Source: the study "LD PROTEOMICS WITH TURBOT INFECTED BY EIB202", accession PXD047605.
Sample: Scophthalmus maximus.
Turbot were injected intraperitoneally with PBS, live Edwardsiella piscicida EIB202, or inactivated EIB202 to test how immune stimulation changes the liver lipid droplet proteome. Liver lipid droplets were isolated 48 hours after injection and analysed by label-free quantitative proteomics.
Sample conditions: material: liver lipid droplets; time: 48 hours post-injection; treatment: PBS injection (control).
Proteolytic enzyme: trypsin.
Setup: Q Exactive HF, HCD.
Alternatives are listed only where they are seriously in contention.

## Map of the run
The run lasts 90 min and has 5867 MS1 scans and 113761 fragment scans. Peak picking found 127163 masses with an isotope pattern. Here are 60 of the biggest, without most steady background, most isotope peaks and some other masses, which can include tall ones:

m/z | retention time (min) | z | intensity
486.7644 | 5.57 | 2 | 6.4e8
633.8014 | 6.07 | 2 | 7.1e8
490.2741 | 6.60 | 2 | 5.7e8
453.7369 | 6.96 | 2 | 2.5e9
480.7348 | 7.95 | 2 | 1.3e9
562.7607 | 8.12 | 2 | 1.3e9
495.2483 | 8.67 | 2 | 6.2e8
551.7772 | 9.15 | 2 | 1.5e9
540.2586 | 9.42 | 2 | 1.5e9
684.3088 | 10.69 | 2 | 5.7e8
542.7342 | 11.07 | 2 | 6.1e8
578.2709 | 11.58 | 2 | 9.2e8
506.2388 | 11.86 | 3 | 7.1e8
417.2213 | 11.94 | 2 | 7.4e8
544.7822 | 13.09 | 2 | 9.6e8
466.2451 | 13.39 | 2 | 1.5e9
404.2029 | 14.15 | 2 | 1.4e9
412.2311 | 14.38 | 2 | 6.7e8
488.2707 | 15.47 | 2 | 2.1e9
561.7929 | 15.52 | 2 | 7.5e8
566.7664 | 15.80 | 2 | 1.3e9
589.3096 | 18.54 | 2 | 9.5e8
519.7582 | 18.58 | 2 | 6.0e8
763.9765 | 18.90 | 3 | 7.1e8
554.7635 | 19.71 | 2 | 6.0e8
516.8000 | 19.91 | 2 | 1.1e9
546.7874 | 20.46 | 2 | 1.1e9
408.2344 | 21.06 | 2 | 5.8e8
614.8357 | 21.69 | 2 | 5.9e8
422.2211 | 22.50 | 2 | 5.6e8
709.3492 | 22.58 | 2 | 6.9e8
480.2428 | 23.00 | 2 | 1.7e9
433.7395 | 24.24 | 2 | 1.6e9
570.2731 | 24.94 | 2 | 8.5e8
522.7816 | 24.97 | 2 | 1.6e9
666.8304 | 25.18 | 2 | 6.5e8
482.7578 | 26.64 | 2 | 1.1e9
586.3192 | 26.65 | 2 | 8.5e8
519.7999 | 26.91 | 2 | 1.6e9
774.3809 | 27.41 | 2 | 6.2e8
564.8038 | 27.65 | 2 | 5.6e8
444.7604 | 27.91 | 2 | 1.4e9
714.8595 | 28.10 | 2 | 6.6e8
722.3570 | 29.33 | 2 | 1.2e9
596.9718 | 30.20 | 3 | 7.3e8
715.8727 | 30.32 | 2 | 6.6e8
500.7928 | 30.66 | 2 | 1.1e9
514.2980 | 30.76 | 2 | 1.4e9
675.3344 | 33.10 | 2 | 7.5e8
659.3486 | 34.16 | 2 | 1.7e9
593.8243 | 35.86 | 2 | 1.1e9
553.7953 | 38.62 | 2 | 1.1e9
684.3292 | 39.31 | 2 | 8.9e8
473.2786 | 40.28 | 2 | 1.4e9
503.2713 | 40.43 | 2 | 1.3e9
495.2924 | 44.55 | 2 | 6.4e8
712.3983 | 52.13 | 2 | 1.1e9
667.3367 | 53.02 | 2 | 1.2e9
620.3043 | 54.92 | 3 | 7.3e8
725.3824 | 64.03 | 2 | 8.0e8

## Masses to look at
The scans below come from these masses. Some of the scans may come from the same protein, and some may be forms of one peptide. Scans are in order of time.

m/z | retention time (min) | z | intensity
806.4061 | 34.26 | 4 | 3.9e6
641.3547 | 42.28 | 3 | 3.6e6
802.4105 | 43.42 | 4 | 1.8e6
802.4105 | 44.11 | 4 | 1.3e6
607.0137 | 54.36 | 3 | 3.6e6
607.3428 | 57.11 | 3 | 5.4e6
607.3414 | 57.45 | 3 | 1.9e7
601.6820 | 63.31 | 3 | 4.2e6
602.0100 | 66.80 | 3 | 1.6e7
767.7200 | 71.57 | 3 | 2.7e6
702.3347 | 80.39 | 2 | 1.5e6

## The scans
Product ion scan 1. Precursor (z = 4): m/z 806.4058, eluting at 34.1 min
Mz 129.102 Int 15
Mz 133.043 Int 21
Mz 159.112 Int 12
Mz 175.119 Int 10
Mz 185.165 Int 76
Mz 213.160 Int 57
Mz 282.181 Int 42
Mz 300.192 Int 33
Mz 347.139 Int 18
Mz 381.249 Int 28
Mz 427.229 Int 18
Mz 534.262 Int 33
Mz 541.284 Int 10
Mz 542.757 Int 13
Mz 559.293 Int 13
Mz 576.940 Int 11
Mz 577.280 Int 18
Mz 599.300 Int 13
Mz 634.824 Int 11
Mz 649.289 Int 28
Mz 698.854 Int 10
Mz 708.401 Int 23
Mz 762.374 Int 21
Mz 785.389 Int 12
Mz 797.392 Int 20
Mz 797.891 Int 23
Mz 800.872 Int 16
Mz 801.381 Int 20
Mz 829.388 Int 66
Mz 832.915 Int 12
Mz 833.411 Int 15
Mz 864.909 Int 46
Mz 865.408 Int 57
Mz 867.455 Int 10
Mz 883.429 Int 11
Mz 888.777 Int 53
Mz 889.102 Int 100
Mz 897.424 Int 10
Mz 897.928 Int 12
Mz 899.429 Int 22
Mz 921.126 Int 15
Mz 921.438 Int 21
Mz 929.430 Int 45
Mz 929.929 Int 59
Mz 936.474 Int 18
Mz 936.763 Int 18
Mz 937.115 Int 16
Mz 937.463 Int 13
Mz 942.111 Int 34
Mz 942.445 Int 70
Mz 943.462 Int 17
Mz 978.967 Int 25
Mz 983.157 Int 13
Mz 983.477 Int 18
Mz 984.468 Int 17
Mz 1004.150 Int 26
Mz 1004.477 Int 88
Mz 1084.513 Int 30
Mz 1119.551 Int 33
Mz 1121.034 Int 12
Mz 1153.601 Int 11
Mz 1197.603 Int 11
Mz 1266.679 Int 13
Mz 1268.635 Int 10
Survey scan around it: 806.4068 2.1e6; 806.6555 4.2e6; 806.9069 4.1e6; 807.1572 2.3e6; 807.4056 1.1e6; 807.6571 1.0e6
Proposed peptide: VLSVC[+57.0215]PSNKPAIVEAGGM[+15.9949]QALGQHLN[+0.9840]GSSQR (confidence 98%)
Assignments:
175.119: y(1) +R
534.262: y(5)
649.289: y(6) +N[+0.9840]
762.374: y(7) +L
899.429: y(8) +H
1084.513: y(10) +GQ
542.757: y(10)²⁺
1197.603: y(11) +L
599.300: y(11)²⁺
1268.635: y(12) +A
634.824: y(12)²⁺
698.854: y(13)²⁺ +Q
800.872: y(15)²⁺ +GM[+15.9949]
829.388: y(16)²⁺ +G
864.909: y(17)²⁺ +A
576.940: y(17)³⁺
929.430: y(18)²⁺ +E
978.967: y(19)²⁺ +V
1119.551: y(22)²⁺ +PAI
888.777: y(26)³⁺
942.111: y(27)³⁺ +C[+57.0215]
1004.150: y(29)³⁺ +SV
213.160: b(2) +VL
300.192: b(3) +S
559.293: b(5) +VC[+57.0215]
1153.601: b(11)
1266.679: b(12) +I
797.392: y(16)-CH4SO²⁺
897.424: y(18)-CH4SO²⁺
282.181: b(3)-H2O
381.249: b(4)-H2O
541.284: b(5)-H2O
185.165: a(2)
347.139: SVC[+57.0215] internal
427.229: PSNK internal
133.043: Imm-C(cam)
577.280: y(17)³⁺ iso1
797.891: y(16)-CH4SO²⁺ iso1
801.381: y(15)²⁺ iso1
865.408: y(17)²⁺ iso1
897.928: y(18)-CH4SO²⁺ iso1
929.929: y(18)²⁺ iso1
942.445: y(27)³⁺ iso1
1004.477: y(29)³⁺ iso1

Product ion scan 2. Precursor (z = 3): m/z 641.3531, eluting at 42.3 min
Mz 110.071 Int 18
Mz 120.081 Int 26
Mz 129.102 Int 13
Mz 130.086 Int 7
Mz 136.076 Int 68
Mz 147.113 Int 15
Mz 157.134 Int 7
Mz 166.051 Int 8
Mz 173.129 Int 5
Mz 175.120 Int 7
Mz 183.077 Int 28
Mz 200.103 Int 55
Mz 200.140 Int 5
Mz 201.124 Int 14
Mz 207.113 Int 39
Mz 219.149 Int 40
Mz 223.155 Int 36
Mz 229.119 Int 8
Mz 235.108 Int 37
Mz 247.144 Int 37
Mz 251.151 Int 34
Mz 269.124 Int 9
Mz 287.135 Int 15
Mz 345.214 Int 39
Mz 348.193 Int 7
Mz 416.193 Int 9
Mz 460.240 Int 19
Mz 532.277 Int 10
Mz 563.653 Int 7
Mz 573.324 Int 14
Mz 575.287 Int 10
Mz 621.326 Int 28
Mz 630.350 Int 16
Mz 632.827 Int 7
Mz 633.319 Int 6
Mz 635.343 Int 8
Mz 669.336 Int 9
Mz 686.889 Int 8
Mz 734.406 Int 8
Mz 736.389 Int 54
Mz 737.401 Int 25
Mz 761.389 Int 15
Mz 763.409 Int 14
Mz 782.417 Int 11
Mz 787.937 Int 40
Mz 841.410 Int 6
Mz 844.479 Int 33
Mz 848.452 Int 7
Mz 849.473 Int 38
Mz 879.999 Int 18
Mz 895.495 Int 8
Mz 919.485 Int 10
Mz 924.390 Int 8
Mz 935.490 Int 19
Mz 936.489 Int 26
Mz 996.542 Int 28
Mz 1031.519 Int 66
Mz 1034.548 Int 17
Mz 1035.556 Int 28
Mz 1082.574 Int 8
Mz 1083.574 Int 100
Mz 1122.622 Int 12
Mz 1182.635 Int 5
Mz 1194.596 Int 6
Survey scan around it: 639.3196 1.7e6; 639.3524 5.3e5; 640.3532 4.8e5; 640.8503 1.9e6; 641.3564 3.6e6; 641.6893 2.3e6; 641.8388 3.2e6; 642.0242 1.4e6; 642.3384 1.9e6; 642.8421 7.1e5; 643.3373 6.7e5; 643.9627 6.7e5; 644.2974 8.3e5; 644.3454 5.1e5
Proposed peptide: YAITTLHNLLLHQEGAK (confidence 99%)
Assignments:
147.113: y(1) +K
532.277: y(5)
669.336: y(6) +H
782.417: y(7) +L
895.495: y(8) +L
1122.622: y(10) +NL
630.350: y(11)²⁺ +H
686.889: y(12)²⁺ +L
787.937: y(14)²⁺ +TT
844.479: y(15)²⁺ +I
879.999: y(16)²⁺ +A
235.108: b(2) +YA
348.193: b(3) +I
129.102: y(1)-H2O
130.086: y(1)-NH3
200.140: y(2)-H2O
201.124: y(2)-NH3
207.113: a(2)
635.343: prec-H2O³⁺
110.071: Imm-H
136.076: Imm-Y

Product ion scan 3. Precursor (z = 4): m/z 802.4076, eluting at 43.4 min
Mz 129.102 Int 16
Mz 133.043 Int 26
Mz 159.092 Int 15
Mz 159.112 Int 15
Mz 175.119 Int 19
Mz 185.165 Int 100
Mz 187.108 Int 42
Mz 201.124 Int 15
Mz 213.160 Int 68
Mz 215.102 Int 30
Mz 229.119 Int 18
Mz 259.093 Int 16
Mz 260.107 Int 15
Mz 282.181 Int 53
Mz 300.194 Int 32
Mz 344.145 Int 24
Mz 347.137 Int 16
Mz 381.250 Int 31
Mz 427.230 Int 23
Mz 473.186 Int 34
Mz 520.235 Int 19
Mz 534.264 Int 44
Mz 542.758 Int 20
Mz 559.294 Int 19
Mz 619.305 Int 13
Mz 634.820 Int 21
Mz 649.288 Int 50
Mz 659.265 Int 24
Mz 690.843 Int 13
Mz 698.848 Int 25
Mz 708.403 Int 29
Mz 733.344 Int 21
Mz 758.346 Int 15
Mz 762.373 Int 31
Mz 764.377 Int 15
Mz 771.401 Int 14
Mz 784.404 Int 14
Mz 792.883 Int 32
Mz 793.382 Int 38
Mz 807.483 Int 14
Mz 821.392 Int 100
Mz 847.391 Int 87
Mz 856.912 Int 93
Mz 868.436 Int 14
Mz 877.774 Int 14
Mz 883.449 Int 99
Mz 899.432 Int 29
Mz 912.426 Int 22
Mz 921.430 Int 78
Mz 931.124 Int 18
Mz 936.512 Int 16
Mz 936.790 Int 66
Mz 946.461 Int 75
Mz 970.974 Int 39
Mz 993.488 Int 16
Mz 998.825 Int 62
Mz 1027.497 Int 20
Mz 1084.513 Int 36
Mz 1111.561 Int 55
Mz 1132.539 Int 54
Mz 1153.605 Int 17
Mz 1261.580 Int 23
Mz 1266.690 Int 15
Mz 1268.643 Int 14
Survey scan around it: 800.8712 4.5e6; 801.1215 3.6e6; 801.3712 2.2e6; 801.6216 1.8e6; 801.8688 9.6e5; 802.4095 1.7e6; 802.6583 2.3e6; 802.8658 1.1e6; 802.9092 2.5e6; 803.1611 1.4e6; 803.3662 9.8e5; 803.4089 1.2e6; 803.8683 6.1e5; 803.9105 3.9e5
Against scan 1, this peptide measures about 15.99 Da lighter. Shared peaks include that scan's y(6), y(7), y(8), y(10), y(10)²⁺, y(12), y(12)²⁺ and y(13)²⁺. Moved by the same mass, divided by the ion's charge: scan 1's y(15)²⁺ to 792.883, y(16)²⁺ to 821.392, y(17)²⁺ to 856.912, y(18)²⁺ to 921.430, y(19)²⁺ to 970.974.
Proposed peptide: VLSVC[+57.0215]PSNKPAIVEAGGMQALGQHLN[+0.9840]GSSQR (confidence 99%)
Assignments:
175.119: y(1) +R
534.264: y(5)
649.288: y(6) +N[+0.9840]
762.373: y(7) +L
899.432: y(8) +H
1027.497: y(9) +Q
1084.513: y(10) +G
542.758: y(10)²⁺
1268.643: y(12) +AL
634.820: y(12)²⁺
698.848: y(13)²⁺ +Q
764.377: y(14)²⁺ +M
792.883: y(15)²⁺ +G
821.392: y(16)²⁺ +G
856.912: y(17)²⁺ +A
921.430: y(18)²⁺ +E
970.974: y(19)²⁺ +V
1111.561: y(22)²⁺ +PAI
883.449: y(26)³⁺
936.790: y(27)³⁺ +C[+57.0215]
998.825: y(29)³⁺ +SV
213.160: b(2) +VL
300.194: b(3) +S
559.294: b(5) +VC[+57.0215]
1153.605: b(11)
1266.690: b(12) +I
912.426: y(18)-H2O²⁺
282.181: b(3)-H2O
381.250: b(4)-H2O
185.165: a(2)
159.112: SV-CO internal
187.108: SV internal
201.124: LS internal
229.119: VE internal
260.107: VC[+57.0215] internal
347.137: SVC[+57.0215] internal
427.230: PSNK internal
133.043: Imm-C(cam)
793.382: y(15)²⁺ iso1

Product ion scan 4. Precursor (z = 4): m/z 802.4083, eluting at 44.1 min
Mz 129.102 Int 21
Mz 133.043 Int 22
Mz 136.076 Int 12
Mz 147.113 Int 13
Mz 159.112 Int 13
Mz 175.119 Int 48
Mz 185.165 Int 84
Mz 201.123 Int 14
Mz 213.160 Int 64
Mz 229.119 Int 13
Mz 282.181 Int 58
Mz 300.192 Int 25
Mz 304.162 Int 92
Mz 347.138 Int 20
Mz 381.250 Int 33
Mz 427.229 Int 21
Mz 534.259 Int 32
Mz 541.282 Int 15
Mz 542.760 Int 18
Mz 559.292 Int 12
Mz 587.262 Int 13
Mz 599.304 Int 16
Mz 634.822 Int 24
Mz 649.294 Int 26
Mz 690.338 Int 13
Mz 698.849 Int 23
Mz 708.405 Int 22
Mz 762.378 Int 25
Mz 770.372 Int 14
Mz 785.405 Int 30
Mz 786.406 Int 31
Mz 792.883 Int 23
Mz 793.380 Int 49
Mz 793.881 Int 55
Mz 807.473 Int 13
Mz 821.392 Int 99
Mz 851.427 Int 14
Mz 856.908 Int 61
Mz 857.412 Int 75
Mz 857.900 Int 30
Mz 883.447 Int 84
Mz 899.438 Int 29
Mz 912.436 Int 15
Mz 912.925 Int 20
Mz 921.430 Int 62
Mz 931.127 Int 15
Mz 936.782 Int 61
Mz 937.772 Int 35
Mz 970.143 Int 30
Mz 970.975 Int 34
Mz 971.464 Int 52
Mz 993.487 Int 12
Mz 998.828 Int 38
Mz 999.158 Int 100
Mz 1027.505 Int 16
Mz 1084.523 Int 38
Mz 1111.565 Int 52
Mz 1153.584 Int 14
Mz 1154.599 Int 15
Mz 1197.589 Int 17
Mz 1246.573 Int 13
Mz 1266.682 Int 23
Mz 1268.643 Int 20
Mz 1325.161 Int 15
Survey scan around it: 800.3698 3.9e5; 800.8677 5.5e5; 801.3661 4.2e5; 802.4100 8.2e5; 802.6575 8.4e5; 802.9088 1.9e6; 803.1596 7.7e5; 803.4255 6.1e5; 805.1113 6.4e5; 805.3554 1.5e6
Same precursor as scan 3. Recurring here: scan 3's y(16)²⁺, y(17)²⁺, y(18)²⁺, y(19)²⁺, y(22)²⁺, y(26)³⁺, y(27)³⁺ and y(29)³⁺.
Proposed peptide: VLSVC[+57.0215]PSNKPAIVEAGGMQALGQHLN[+0.9840]GSSQR (confidence 99%)
Assignments:
175.119: y(1) +R
534.259: y(5)
649.294: y(6) +N[+0.9840]
762.378: y(7) +L
899.438: y(8) +H
1027.505: y(9) +Q
1084.523: y(10) +G
542.760: y(10)²⁺
1197.589: y(11) +L
599.304: y(11)²⁺
1268.643: y(12) +A
634.822: y(12)²⁺
698.849: y(13)²⁺ +Q
792.883: y(15)²⁺ +GM
821.392: y(16)²⁺ +G
856.908: y(17)²⁺ +A
921.430: y(18)²⁺ +E
970.975: y(19)²⁺ +V
1111.565: y(22)²⁺ +PAI
883.447: y(26)³⁺
936.782: y(27)³⁺ +C[+57.0215]
998.828: y(29)³⁺ +SV
213.160: b(2) +VL
300.192: b(3) +S
559.292: b(5) +VC[+57.0215]
857.412: b(8) +PSN
1153.584: b(11) +KPA
1266.682: b(12) +I
1154.599: b(23)²⁺
690.338: y(13)-NH3²⁺
912.436: y(18)-H2O²⁺
912.925: y(18)-NH3²⁺
282.181: b(3)-H2O
381.250: b(4)-H2O
541.282: b(5)-H2O
185.165: a(2)
201.123: LS internal
229.119: VE internal
347.138: SVC[+57.0215] internal
427.229: PSNK internal
133.043: Imm-C(cam)
999.158: y(29)³⁺ iso1

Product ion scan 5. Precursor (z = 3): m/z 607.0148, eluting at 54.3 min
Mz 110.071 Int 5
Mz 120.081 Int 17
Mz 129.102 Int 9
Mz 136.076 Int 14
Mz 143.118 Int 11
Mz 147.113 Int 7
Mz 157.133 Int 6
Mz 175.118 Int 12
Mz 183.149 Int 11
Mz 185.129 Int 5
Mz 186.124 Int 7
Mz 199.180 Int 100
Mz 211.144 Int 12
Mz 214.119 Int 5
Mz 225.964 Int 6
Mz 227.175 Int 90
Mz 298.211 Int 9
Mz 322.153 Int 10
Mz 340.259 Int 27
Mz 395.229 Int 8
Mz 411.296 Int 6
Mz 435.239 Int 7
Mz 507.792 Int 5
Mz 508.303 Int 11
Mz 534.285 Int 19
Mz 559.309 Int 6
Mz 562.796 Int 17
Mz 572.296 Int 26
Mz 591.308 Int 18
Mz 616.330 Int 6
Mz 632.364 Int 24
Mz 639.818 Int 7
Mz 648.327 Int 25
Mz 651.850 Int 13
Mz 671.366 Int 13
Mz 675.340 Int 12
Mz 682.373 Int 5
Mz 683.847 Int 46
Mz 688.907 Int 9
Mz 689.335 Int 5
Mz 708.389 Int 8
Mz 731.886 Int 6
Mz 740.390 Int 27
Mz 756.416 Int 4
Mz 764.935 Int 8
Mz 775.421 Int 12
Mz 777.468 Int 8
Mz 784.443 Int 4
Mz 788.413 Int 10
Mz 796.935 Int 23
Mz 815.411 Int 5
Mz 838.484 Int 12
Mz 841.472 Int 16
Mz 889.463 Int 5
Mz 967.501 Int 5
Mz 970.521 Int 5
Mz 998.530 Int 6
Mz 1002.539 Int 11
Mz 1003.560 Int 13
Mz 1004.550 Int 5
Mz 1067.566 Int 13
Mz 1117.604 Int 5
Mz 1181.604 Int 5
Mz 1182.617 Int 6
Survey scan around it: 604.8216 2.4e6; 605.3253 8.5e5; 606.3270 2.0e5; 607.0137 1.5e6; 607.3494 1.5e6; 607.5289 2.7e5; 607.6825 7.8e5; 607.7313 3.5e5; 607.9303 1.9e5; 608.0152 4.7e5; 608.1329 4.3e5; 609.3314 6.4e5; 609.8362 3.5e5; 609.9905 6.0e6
Proposed peptide: LIILANGGPEGLVHIM[+15.9949]R (confidence 99%)
Assignments:
175.118: y(1) +R
322.153: y(2) +M[+15.9949]
435.239: y(3) +I
572.296: y(4) +H
671.366: y(5) +V
784.443: y(6) +L
841.472: y(7) +G
970.521: y(8) +E
1067.566: y(9) +P
534.285: y(9)²⁺
562.796: y(10)²⁺ +G
1181.604: y(11) +G
591.308: y(11)²⁺
648.327: y(12)²⁺ +N
683.847: y(13)²⁺ +A
740.390: y(14)²⁺ +L
796.935: y(15)²⁺ +I
227.175: b(2) +LI
340.259: b(3) +I
777.468: y(7)-CH4SO
1117.604: y(11)-CH4SO
559.309: y(11)-CH4SO²⁺
616.330: y(12)-CH4SO²⁺
639.818: y(12)-NH3²⁺
651.850: y(13)-CH4SO²⁺
675.340: y(13)-NH3²⁺
708.389: y(14)-CH4SO²⁺
764.935: y(15)-CH4SO²⁺
788.413: y(15)-NH3²⁺
199.180: a(2)
157.133: LA-CO internal
185.129: LA internal
298.211: ILA internal
411.296: IILA internal
110.071: Imm-H
1182.617: y(11) iso1

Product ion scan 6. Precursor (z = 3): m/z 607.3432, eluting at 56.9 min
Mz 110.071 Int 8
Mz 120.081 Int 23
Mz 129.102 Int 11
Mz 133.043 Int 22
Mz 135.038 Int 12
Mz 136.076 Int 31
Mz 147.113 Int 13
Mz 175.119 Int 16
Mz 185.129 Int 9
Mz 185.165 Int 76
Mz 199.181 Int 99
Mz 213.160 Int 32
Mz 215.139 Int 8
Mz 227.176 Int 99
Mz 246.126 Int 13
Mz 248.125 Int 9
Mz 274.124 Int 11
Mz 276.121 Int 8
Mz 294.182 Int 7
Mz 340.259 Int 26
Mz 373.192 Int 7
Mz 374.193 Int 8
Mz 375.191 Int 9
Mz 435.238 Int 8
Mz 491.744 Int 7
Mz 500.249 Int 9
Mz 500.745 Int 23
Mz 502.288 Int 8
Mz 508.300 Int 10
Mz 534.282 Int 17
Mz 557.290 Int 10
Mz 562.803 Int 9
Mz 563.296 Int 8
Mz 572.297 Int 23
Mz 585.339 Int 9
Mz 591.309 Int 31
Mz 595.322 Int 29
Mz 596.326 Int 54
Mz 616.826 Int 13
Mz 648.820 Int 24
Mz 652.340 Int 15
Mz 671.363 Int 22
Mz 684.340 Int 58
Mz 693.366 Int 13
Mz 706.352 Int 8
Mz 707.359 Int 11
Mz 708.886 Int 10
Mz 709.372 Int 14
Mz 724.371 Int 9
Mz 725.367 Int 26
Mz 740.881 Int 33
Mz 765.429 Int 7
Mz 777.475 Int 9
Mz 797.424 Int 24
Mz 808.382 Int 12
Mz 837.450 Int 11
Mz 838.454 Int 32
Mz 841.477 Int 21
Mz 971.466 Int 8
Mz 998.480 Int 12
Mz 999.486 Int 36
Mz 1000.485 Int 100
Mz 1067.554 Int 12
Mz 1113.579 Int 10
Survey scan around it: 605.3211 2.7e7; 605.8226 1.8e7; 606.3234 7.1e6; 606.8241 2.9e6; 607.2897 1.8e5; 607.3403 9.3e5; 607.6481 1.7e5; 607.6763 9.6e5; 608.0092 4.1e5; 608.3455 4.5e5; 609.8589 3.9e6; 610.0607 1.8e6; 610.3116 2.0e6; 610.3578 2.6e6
Relative to scan 5, the neutral mass is about 0.99 Da heavier. Shared peaks include scan 5's y(1), y(3), y(4), y(5), y(7), y(9)²⁺, y(10)²⁺ and y(11)²⁺. Moved by the same mass, divided by the ion's charge: that scan's y(12)²⁺ to 648.820, y(13)²⁺ to 684.340, y(14)²⁺ to 740.881, y(15)²⁺ to 797.424.
Proposed peptide: LIILAN[+0.9840]GGPEGLVHIM[+15.9949]R (confidence 99%)
Assignments:
175.119: y(1) +R
435.238: y(3) +IM[+15.9949]
572.297: y(4) +H
671.363: y(5) +V
841.477: y(7) +GL
534.282: y(9)²⁺ +PE
562.803: y(10)²⁺ +G
591.309: y(11)²⁺ +G
648.820: y(12)²⁺ +N[+0.9840]
684.340: y(13)²⁺ +A
740.881: y(14)²⁺ +L
797.424: y(15)²⁺ +I
227.176: b(2) +LI
340.259: b(3) +I
508.300: y(4)-CH4SO
777.475: y(7)-CH4SO
502.288: y(9)-CH4SO²⁺
616.826: y(12)-CH4SO²⁺
652.340: y(13)-CH4SO²⁺
708.886: y(14)-CH4SO²⁺
765.429: y(15)-CH4SO²⁺
199.181: a(2)
110.071: Imm-H

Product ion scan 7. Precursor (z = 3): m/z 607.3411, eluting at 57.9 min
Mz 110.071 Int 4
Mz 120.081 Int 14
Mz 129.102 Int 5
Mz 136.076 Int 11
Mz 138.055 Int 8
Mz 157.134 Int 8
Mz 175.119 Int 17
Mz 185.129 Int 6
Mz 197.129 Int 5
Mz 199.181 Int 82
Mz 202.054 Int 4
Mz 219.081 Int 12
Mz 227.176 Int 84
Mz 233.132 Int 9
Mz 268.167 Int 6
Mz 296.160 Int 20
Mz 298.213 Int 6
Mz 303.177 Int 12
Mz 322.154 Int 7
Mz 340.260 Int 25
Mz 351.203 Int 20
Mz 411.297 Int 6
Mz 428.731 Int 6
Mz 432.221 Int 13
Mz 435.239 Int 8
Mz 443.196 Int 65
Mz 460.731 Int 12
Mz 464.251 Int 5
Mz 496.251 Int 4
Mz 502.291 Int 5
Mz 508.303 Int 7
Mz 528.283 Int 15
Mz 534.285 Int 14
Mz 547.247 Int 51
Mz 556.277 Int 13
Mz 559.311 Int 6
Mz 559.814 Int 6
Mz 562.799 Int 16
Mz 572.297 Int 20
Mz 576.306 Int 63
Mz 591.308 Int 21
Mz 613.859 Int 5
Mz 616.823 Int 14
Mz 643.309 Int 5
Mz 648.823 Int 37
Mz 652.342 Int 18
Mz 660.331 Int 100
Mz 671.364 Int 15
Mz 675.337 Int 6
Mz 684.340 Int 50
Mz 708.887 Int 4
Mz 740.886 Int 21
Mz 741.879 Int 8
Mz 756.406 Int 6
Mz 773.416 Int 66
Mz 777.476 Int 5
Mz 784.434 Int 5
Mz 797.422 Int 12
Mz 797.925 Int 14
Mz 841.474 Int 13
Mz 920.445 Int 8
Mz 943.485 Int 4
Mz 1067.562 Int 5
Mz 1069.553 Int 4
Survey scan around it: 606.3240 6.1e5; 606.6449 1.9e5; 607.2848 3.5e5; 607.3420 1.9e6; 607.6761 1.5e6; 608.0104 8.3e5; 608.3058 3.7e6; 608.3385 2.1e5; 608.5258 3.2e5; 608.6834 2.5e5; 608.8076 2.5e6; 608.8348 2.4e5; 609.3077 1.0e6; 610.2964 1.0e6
Same precursor as scan 6. Shared peaks include that scan's y(7), y(9)²⁺, y(10)²⁺, y(11)²⁺, y(12)²⁺, y(13)²⁺, y(14)²⁺ and y(15)²⁺.
Proposed peptide: LIILAN[+0.9840]GGPEGLVHIM[+15.9949]R (confidence 99%)
Assignments:
175.119: y(1) +R
322.154: y(2) +M[+15.9949]
435.239: y(3) +I
572.297: y(4) +H
671.364: y(5) +V
841.474: y(7) +GL
1067.562: y(9) +PE
534.285: y(9)²⁺
562.799: y(10)²⁺ +G
591.308: y(11)²⁺ +G
648.823: y(12)²⁺ +N[+0.9840]
684.340: y(13)²⁺ +A
740.886: y(14)²⁺ +L
797.422: y(15)²⁺ +I
227.176: b(2) +LI
340.260: b(3) +I
777.476: y(7)-CH4SO
502.291: y(9)-CH4SO²⁺
559.311: y(11)-CH4SO²⁺
616.823: y(12)-CH4SO²⁺
652.342: y(13)-CH4SO²⁺
675.337: y(13)-H2O²⁺
708.887: y(14)-CH4SO²⁺
199.181: a(2)
157.134: LA-CO internal
185.129: LA internal
298.213: ILA internal
411.297: IILA internal
110.071: Imm-H
559.814: y(11)-CH4SO²⁺ iso1
797.925: y(15)²⁺ iso1

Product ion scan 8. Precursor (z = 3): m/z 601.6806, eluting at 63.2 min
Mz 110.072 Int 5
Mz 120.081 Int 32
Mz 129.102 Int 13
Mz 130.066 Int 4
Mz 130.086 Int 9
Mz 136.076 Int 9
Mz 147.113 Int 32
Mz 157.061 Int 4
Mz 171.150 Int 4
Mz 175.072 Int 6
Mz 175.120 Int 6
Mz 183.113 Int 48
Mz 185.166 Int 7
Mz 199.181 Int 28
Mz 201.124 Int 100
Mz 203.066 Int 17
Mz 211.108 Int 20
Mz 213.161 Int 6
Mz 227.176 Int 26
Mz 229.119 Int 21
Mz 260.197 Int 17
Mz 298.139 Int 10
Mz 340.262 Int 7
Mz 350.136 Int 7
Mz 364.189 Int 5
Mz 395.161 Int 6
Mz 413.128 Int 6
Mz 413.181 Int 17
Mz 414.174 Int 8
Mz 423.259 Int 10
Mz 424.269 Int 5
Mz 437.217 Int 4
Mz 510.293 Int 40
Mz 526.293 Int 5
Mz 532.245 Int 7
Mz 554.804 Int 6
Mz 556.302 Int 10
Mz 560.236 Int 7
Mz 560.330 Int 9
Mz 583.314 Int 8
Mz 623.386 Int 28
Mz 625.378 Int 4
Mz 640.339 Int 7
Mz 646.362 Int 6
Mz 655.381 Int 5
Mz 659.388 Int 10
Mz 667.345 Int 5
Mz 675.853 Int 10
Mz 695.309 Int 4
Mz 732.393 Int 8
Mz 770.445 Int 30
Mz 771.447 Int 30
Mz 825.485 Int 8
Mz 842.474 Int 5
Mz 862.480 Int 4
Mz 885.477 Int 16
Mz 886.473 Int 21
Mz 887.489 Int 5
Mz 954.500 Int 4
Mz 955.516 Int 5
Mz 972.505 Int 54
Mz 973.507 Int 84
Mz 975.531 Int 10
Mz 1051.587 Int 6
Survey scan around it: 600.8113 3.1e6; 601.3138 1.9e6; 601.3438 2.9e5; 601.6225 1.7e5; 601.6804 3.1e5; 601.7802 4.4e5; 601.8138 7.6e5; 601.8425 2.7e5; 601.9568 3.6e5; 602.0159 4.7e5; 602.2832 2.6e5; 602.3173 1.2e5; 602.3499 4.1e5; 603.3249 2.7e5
Against scan 5, the neutral mass is about 16.00 Da lighter. Shared peaks include that scan's b(2), b(3) and y(1). Moved by the same mass, divided by the ion's charge: scan 5's y(4) to 556.302, y(7) to 825.485, y(9) to 1051.587, y(9)²⁺ to 526.293, y(10)²⁺ to 554.804.
Proposed peptide: LIILANGGPEGLVHIMR (confidence 99%)
Assignments:
175.120: y(1) +R
556.302: y(4) +HIM
655.381: y(5) +V
825.485: y(7) +GL
1051.587: y(9) +PE
526.293: y(9)²⁺
554.804: y(10)²⁺ +G
583.314: y(11)²⁺ +G
640.339: y(12)²⁺ +N
675.853: y(13)²⁺ +A
732.393: y(14)²⁺ +L
227.176: b(2) +LI
340.262: b(3) +I
667.345: y(13)-NH3²⁺
199.181: a(2)
110.072: Imm-H
Probable co-eluting peptide: EVSDFLSYLK, charge 2, m/z 600.81; its peaks: y(1) 147.113, b(2) 229.119, y(2) 260.197, y(4) 510.293, y(6) 770.445, y(7) 885.477, y(8) 972.505

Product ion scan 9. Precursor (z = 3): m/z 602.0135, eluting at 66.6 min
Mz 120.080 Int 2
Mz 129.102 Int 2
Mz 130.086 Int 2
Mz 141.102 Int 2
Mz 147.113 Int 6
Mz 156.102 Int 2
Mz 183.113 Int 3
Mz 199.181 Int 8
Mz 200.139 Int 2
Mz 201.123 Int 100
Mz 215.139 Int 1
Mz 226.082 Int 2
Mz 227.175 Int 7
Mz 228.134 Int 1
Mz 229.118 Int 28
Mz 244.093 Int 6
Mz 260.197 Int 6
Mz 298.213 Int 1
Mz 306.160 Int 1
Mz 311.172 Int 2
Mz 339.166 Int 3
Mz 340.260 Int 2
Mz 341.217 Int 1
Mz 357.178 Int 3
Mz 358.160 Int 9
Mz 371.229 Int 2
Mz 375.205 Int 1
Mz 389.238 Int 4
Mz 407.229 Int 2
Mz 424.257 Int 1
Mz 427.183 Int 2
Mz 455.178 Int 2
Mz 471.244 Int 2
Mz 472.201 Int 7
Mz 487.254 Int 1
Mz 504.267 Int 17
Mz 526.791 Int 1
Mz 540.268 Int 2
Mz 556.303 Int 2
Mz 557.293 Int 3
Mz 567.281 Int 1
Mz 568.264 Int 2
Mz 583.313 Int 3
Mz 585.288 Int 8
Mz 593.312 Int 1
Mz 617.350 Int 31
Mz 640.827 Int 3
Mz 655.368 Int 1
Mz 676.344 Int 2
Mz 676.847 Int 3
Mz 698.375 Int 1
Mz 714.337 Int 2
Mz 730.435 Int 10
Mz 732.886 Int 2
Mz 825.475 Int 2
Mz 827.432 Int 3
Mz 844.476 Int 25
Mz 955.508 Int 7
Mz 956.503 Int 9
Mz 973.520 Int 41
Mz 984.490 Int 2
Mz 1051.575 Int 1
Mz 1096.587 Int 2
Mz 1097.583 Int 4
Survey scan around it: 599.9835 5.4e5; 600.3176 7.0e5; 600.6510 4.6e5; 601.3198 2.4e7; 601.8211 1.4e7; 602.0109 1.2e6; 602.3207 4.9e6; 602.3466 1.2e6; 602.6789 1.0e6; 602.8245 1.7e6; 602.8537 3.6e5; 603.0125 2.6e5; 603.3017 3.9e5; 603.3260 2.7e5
Against scan 8, this peptide measures about 1.00 Da heavier. Recurring here: that scan's b(2), b(3), y(4), y(5), y(7), y(9) and y(11)²⁺. Moved by the same mass, divided by the ion's charge: scan 8's y(12)²⁺ to 640.827, y(13)²⁺ to 676.344, y(14)²⁺ to 732.886.
Proposed peptide: LIILAN[+0.9840]GGPEGLVHIMR (confidence 90%)
Assignments:
306.160: y(2) +MR
556.303: y(4) +HI
655.368: y(5) +V
825.475: y(7) +GL
1051.575: y(9) +PE
583.313: y(11)²⁺ +GG
640.827: y(12)²⁺ +N[+0.9840]
676.344: y(13)²⁺ +A
732.886: y(14)²⁺ +L
227.175: b(2) +LI
340.260: b(3) +I
199.181: a(2)
676.847: y(13)²⁺ iso1

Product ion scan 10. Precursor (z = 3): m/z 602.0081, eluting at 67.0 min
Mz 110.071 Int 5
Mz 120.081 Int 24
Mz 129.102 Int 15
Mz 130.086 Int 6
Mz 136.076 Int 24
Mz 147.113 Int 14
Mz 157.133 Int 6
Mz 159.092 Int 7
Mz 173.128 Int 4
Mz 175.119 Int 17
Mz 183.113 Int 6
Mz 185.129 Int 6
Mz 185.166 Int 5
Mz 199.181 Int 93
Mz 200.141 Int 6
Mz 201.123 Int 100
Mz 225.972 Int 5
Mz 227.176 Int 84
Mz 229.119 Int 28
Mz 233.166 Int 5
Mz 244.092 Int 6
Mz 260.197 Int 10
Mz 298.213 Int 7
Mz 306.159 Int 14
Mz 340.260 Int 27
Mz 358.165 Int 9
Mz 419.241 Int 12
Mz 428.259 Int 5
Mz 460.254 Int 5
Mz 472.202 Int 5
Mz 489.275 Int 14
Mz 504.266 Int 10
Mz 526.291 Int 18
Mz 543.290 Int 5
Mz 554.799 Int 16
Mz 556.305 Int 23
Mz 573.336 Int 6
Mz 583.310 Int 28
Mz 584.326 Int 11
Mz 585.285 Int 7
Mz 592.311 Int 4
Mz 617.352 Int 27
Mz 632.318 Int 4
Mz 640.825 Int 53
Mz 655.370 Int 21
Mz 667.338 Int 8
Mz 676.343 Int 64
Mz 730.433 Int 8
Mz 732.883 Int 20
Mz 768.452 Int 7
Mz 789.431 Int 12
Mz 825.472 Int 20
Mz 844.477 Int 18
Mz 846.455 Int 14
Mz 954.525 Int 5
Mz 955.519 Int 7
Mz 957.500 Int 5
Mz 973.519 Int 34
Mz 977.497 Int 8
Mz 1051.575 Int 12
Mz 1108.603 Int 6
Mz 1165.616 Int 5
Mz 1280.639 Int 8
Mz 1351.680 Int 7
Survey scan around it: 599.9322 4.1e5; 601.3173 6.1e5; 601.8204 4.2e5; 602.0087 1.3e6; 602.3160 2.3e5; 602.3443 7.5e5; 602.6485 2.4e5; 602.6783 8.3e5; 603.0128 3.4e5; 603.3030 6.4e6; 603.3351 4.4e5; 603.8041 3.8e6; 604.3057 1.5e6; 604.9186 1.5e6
Same precursor as scan 9 and at about the same time. Recurring here: scan 9's y(4), y(5), y(7), y(9), y(11)²⁺, y(12)²⁺, y(13)²⁺ and y(14)²⁺.
Proposed peptide: LIILAN[+0.9840]GGPEGLVHIMR (confidence 99%)
Assignments:
175.119: y(1) +R
306.159: y(2) +M
419.241: y(3) +I
556.305: y(4) +H
655.370: y(5) +V
768.452: y(6) +L
825.472: y(7) +G
954.525: y(8) +E
1051.575: y(9) +P
526.291: y(9)²⁺
1108.603: y(10) +G
554.799: y(10)²⁺
1165.616: y(11) +G
583.310: y(11)²⁺
1280.639: y(12) +N[+0.9840]
640.825: y(12)²⁺
1351.680: y(13) +A
676.343: y(13)²⁺
732.883: y(14)²⁺ +L
789.431: y(15)²⁺ +I
227.176: b(2) +LI
340.260: b(3) +I
632.318: y(12)-NH3²⁺
667.338: y(13)-H2O²⁺
199.181: a(2)
157.133: LA-CO internal
185.129: LA internal
244.092: AN[+0.9840]G internal
298.213: ILA internal
110.071: Imm-H

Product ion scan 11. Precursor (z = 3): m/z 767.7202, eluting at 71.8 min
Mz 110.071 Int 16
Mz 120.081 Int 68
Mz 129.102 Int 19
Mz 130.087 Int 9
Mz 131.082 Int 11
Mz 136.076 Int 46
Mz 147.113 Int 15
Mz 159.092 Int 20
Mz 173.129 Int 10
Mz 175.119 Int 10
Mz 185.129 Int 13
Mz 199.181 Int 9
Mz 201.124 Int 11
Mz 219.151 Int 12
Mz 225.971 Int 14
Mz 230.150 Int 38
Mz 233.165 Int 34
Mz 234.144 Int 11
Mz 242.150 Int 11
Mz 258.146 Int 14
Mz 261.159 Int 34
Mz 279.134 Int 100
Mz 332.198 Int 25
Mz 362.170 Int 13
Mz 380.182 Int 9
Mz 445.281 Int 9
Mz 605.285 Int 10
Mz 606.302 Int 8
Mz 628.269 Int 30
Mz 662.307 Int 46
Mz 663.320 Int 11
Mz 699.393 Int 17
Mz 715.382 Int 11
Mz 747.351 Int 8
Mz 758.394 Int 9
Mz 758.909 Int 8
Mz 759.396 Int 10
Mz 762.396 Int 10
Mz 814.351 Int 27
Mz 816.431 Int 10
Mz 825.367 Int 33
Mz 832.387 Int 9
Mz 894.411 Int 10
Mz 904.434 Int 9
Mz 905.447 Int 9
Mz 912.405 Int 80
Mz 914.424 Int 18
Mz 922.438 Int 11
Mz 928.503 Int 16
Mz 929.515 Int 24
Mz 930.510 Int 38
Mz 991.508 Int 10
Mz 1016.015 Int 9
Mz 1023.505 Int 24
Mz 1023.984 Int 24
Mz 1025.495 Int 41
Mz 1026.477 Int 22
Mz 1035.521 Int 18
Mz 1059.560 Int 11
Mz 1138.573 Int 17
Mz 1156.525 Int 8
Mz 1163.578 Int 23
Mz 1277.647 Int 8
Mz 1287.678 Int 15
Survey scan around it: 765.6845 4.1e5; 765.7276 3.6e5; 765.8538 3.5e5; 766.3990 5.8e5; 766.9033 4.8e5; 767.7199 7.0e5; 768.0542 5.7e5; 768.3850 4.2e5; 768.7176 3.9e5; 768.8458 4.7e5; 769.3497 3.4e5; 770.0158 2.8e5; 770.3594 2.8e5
Proposed peptide: FLAITTDC[+57.0215]LQLLSYGNQESK (confidence 99%)
Assignments:
147.113: y(1) +K
234.144: y(2) +S
605.285: y(5) +NQE
662.307: y(6) +G
825.367: y(7) +Y
912.405: y(8) +S
1025.495: y(9) +L
1138.573: y(10) +L
261.159: b(2) +FL
332.198: b(3) +A
445.281: b(4) +I
762.396: b(7) +TTD
922.438: b(8) +C[+57.0215]
1035.521: b(9) +L
1163.578: b(10) +Q
129.102: y(1)-H2O
130.087: y(1)-NH3
894.411: y(8)-H2O
904.434: b(8)-H2O
233.165: a(2)
173.129: LS-CO internal
185.129: LA internal
201.124: LS internal
242.150: LQ internal
120.081: Imm-F
136.076: Imm-Y

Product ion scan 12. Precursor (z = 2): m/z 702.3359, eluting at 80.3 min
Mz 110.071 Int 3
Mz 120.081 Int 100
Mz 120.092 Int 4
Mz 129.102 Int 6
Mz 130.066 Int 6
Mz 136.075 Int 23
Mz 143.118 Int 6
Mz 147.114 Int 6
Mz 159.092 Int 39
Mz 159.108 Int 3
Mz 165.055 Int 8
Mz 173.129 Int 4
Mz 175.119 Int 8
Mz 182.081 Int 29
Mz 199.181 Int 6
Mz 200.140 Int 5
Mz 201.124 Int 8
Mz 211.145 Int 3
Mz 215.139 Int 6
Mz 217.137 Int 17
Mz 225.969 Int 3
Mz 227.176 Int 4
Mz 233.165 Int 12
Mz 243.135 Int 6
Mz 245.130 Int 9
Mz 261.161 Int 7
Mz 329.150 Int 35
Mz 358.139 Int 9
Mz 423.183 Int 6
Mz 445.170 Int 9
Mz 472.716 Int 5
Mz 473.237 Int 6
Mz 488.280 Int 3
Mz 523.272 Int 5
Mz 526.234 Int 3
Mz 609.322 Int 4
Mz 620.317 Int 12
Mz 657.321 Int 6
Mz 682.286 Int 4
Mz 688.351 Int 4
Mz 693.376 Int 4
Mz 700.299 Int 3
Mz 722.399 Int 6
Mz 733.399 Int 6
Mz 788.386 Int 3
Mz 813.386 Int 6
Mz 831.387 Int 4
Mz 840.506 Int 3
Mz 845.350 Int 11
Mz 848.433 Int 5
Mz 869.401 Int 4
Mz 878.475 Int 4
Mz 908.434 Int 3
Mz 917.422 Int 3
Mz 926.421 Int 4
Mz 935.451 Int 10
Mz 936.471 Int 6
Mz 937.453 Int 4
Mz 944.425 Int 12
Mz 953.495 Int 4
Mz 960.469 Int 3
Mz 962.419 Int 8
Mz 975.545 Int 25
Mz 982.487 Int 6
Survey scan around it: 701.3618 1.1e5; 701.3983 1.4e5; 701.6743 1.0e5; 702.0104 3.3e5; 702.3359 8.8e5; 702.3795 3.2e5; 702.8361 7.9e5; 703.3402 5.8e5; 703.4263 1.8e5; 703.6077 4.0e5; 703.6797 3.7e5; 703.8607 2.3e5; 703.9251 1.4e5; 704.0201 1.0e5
Proposed peptide: MLSSPMESVLFY (confidence 65%); else another sequence or form (confidence 35%)
Assignments:
182.081: y(1) +Y
329.150: y(2) +F
245.130: b(2) +ML
962.419: b(9)
845.350: b(8)-H2O
944.425: b(9)-H2O
217.137: a(2)
173.129: LS-CO internal
201.124: LS internal
233.165: LF-CO internal
261.161: LF internal
120.081: Imm-F
136.075: Imm-Y

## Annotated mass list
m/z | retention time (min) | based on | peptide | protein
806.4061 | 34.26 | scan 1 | VLSVC[+57.0215]PSNKPAIVEAGGM[+15.9949]QALGQHLN[+0.9840]GSSQR | Uncharacterized protein (A0A6A4T140)
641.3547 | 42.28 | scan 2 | YAITTLHNLLLHQEGAK | Uncharacterized protein (A0A6A4T140)
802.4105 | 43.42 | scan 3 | VLSVC[+57.0215]PSNKPAIVEAGGMQALGQHLN[+0.9840]GSSQR | Uncharacterized protein (A0A6A4T140)
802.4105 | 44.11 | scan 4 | VLSVC[+57.0215]PSNKPAIVEAGGMQALGQHLN[+0.9840]GSSQR | Uncharacterized protein (A0A6A4T140)
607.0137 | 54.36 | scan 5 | LIILANGGPEGLVHIM[+15.9949]R | Uncharacterized protein (A0A6A4T140)
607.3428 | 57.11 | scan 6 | LIILAN[+0.9840]GGPEGLVHIM[+15.9949]R | Uncharacterized protein (A0A6A4T140)
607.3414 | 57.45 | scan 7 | LIILAN[+0.9840]GGPEGLVHIM[+15.9949]R | Uncharacterized protein (A0A6A4T140)
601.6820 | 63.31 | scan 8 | LIILANGGPEGLVHIMR | Uncharacterized protein (A0A6A4T140)
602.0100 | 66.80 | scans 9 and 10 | LIILAN[+0.9840]GGPEGLVHIMR | Uncharacterized protein (A0A6A4T140)
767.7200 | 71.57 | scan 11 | FLAITTDC[+57.0215]LQLLSYGNQESK | Uncharacterized protein (A0A6A4T140)
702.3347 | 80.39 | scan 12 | MLSSPMESVLFY (uncertain) | Uncharacterized protein (A0A6A4T140), if the peptide is right

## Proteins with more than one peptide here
- Scans 1, 2, 3, 4, 5, 6, 7, 8, 9, 10 and 11: 4 peptides of Uncharacterized protein (F2P81_010614, A0A6A4T140). These scans cover residues 232-248, 271-307 and 324-354 of its 708 residues. Scan 12 may belong here too.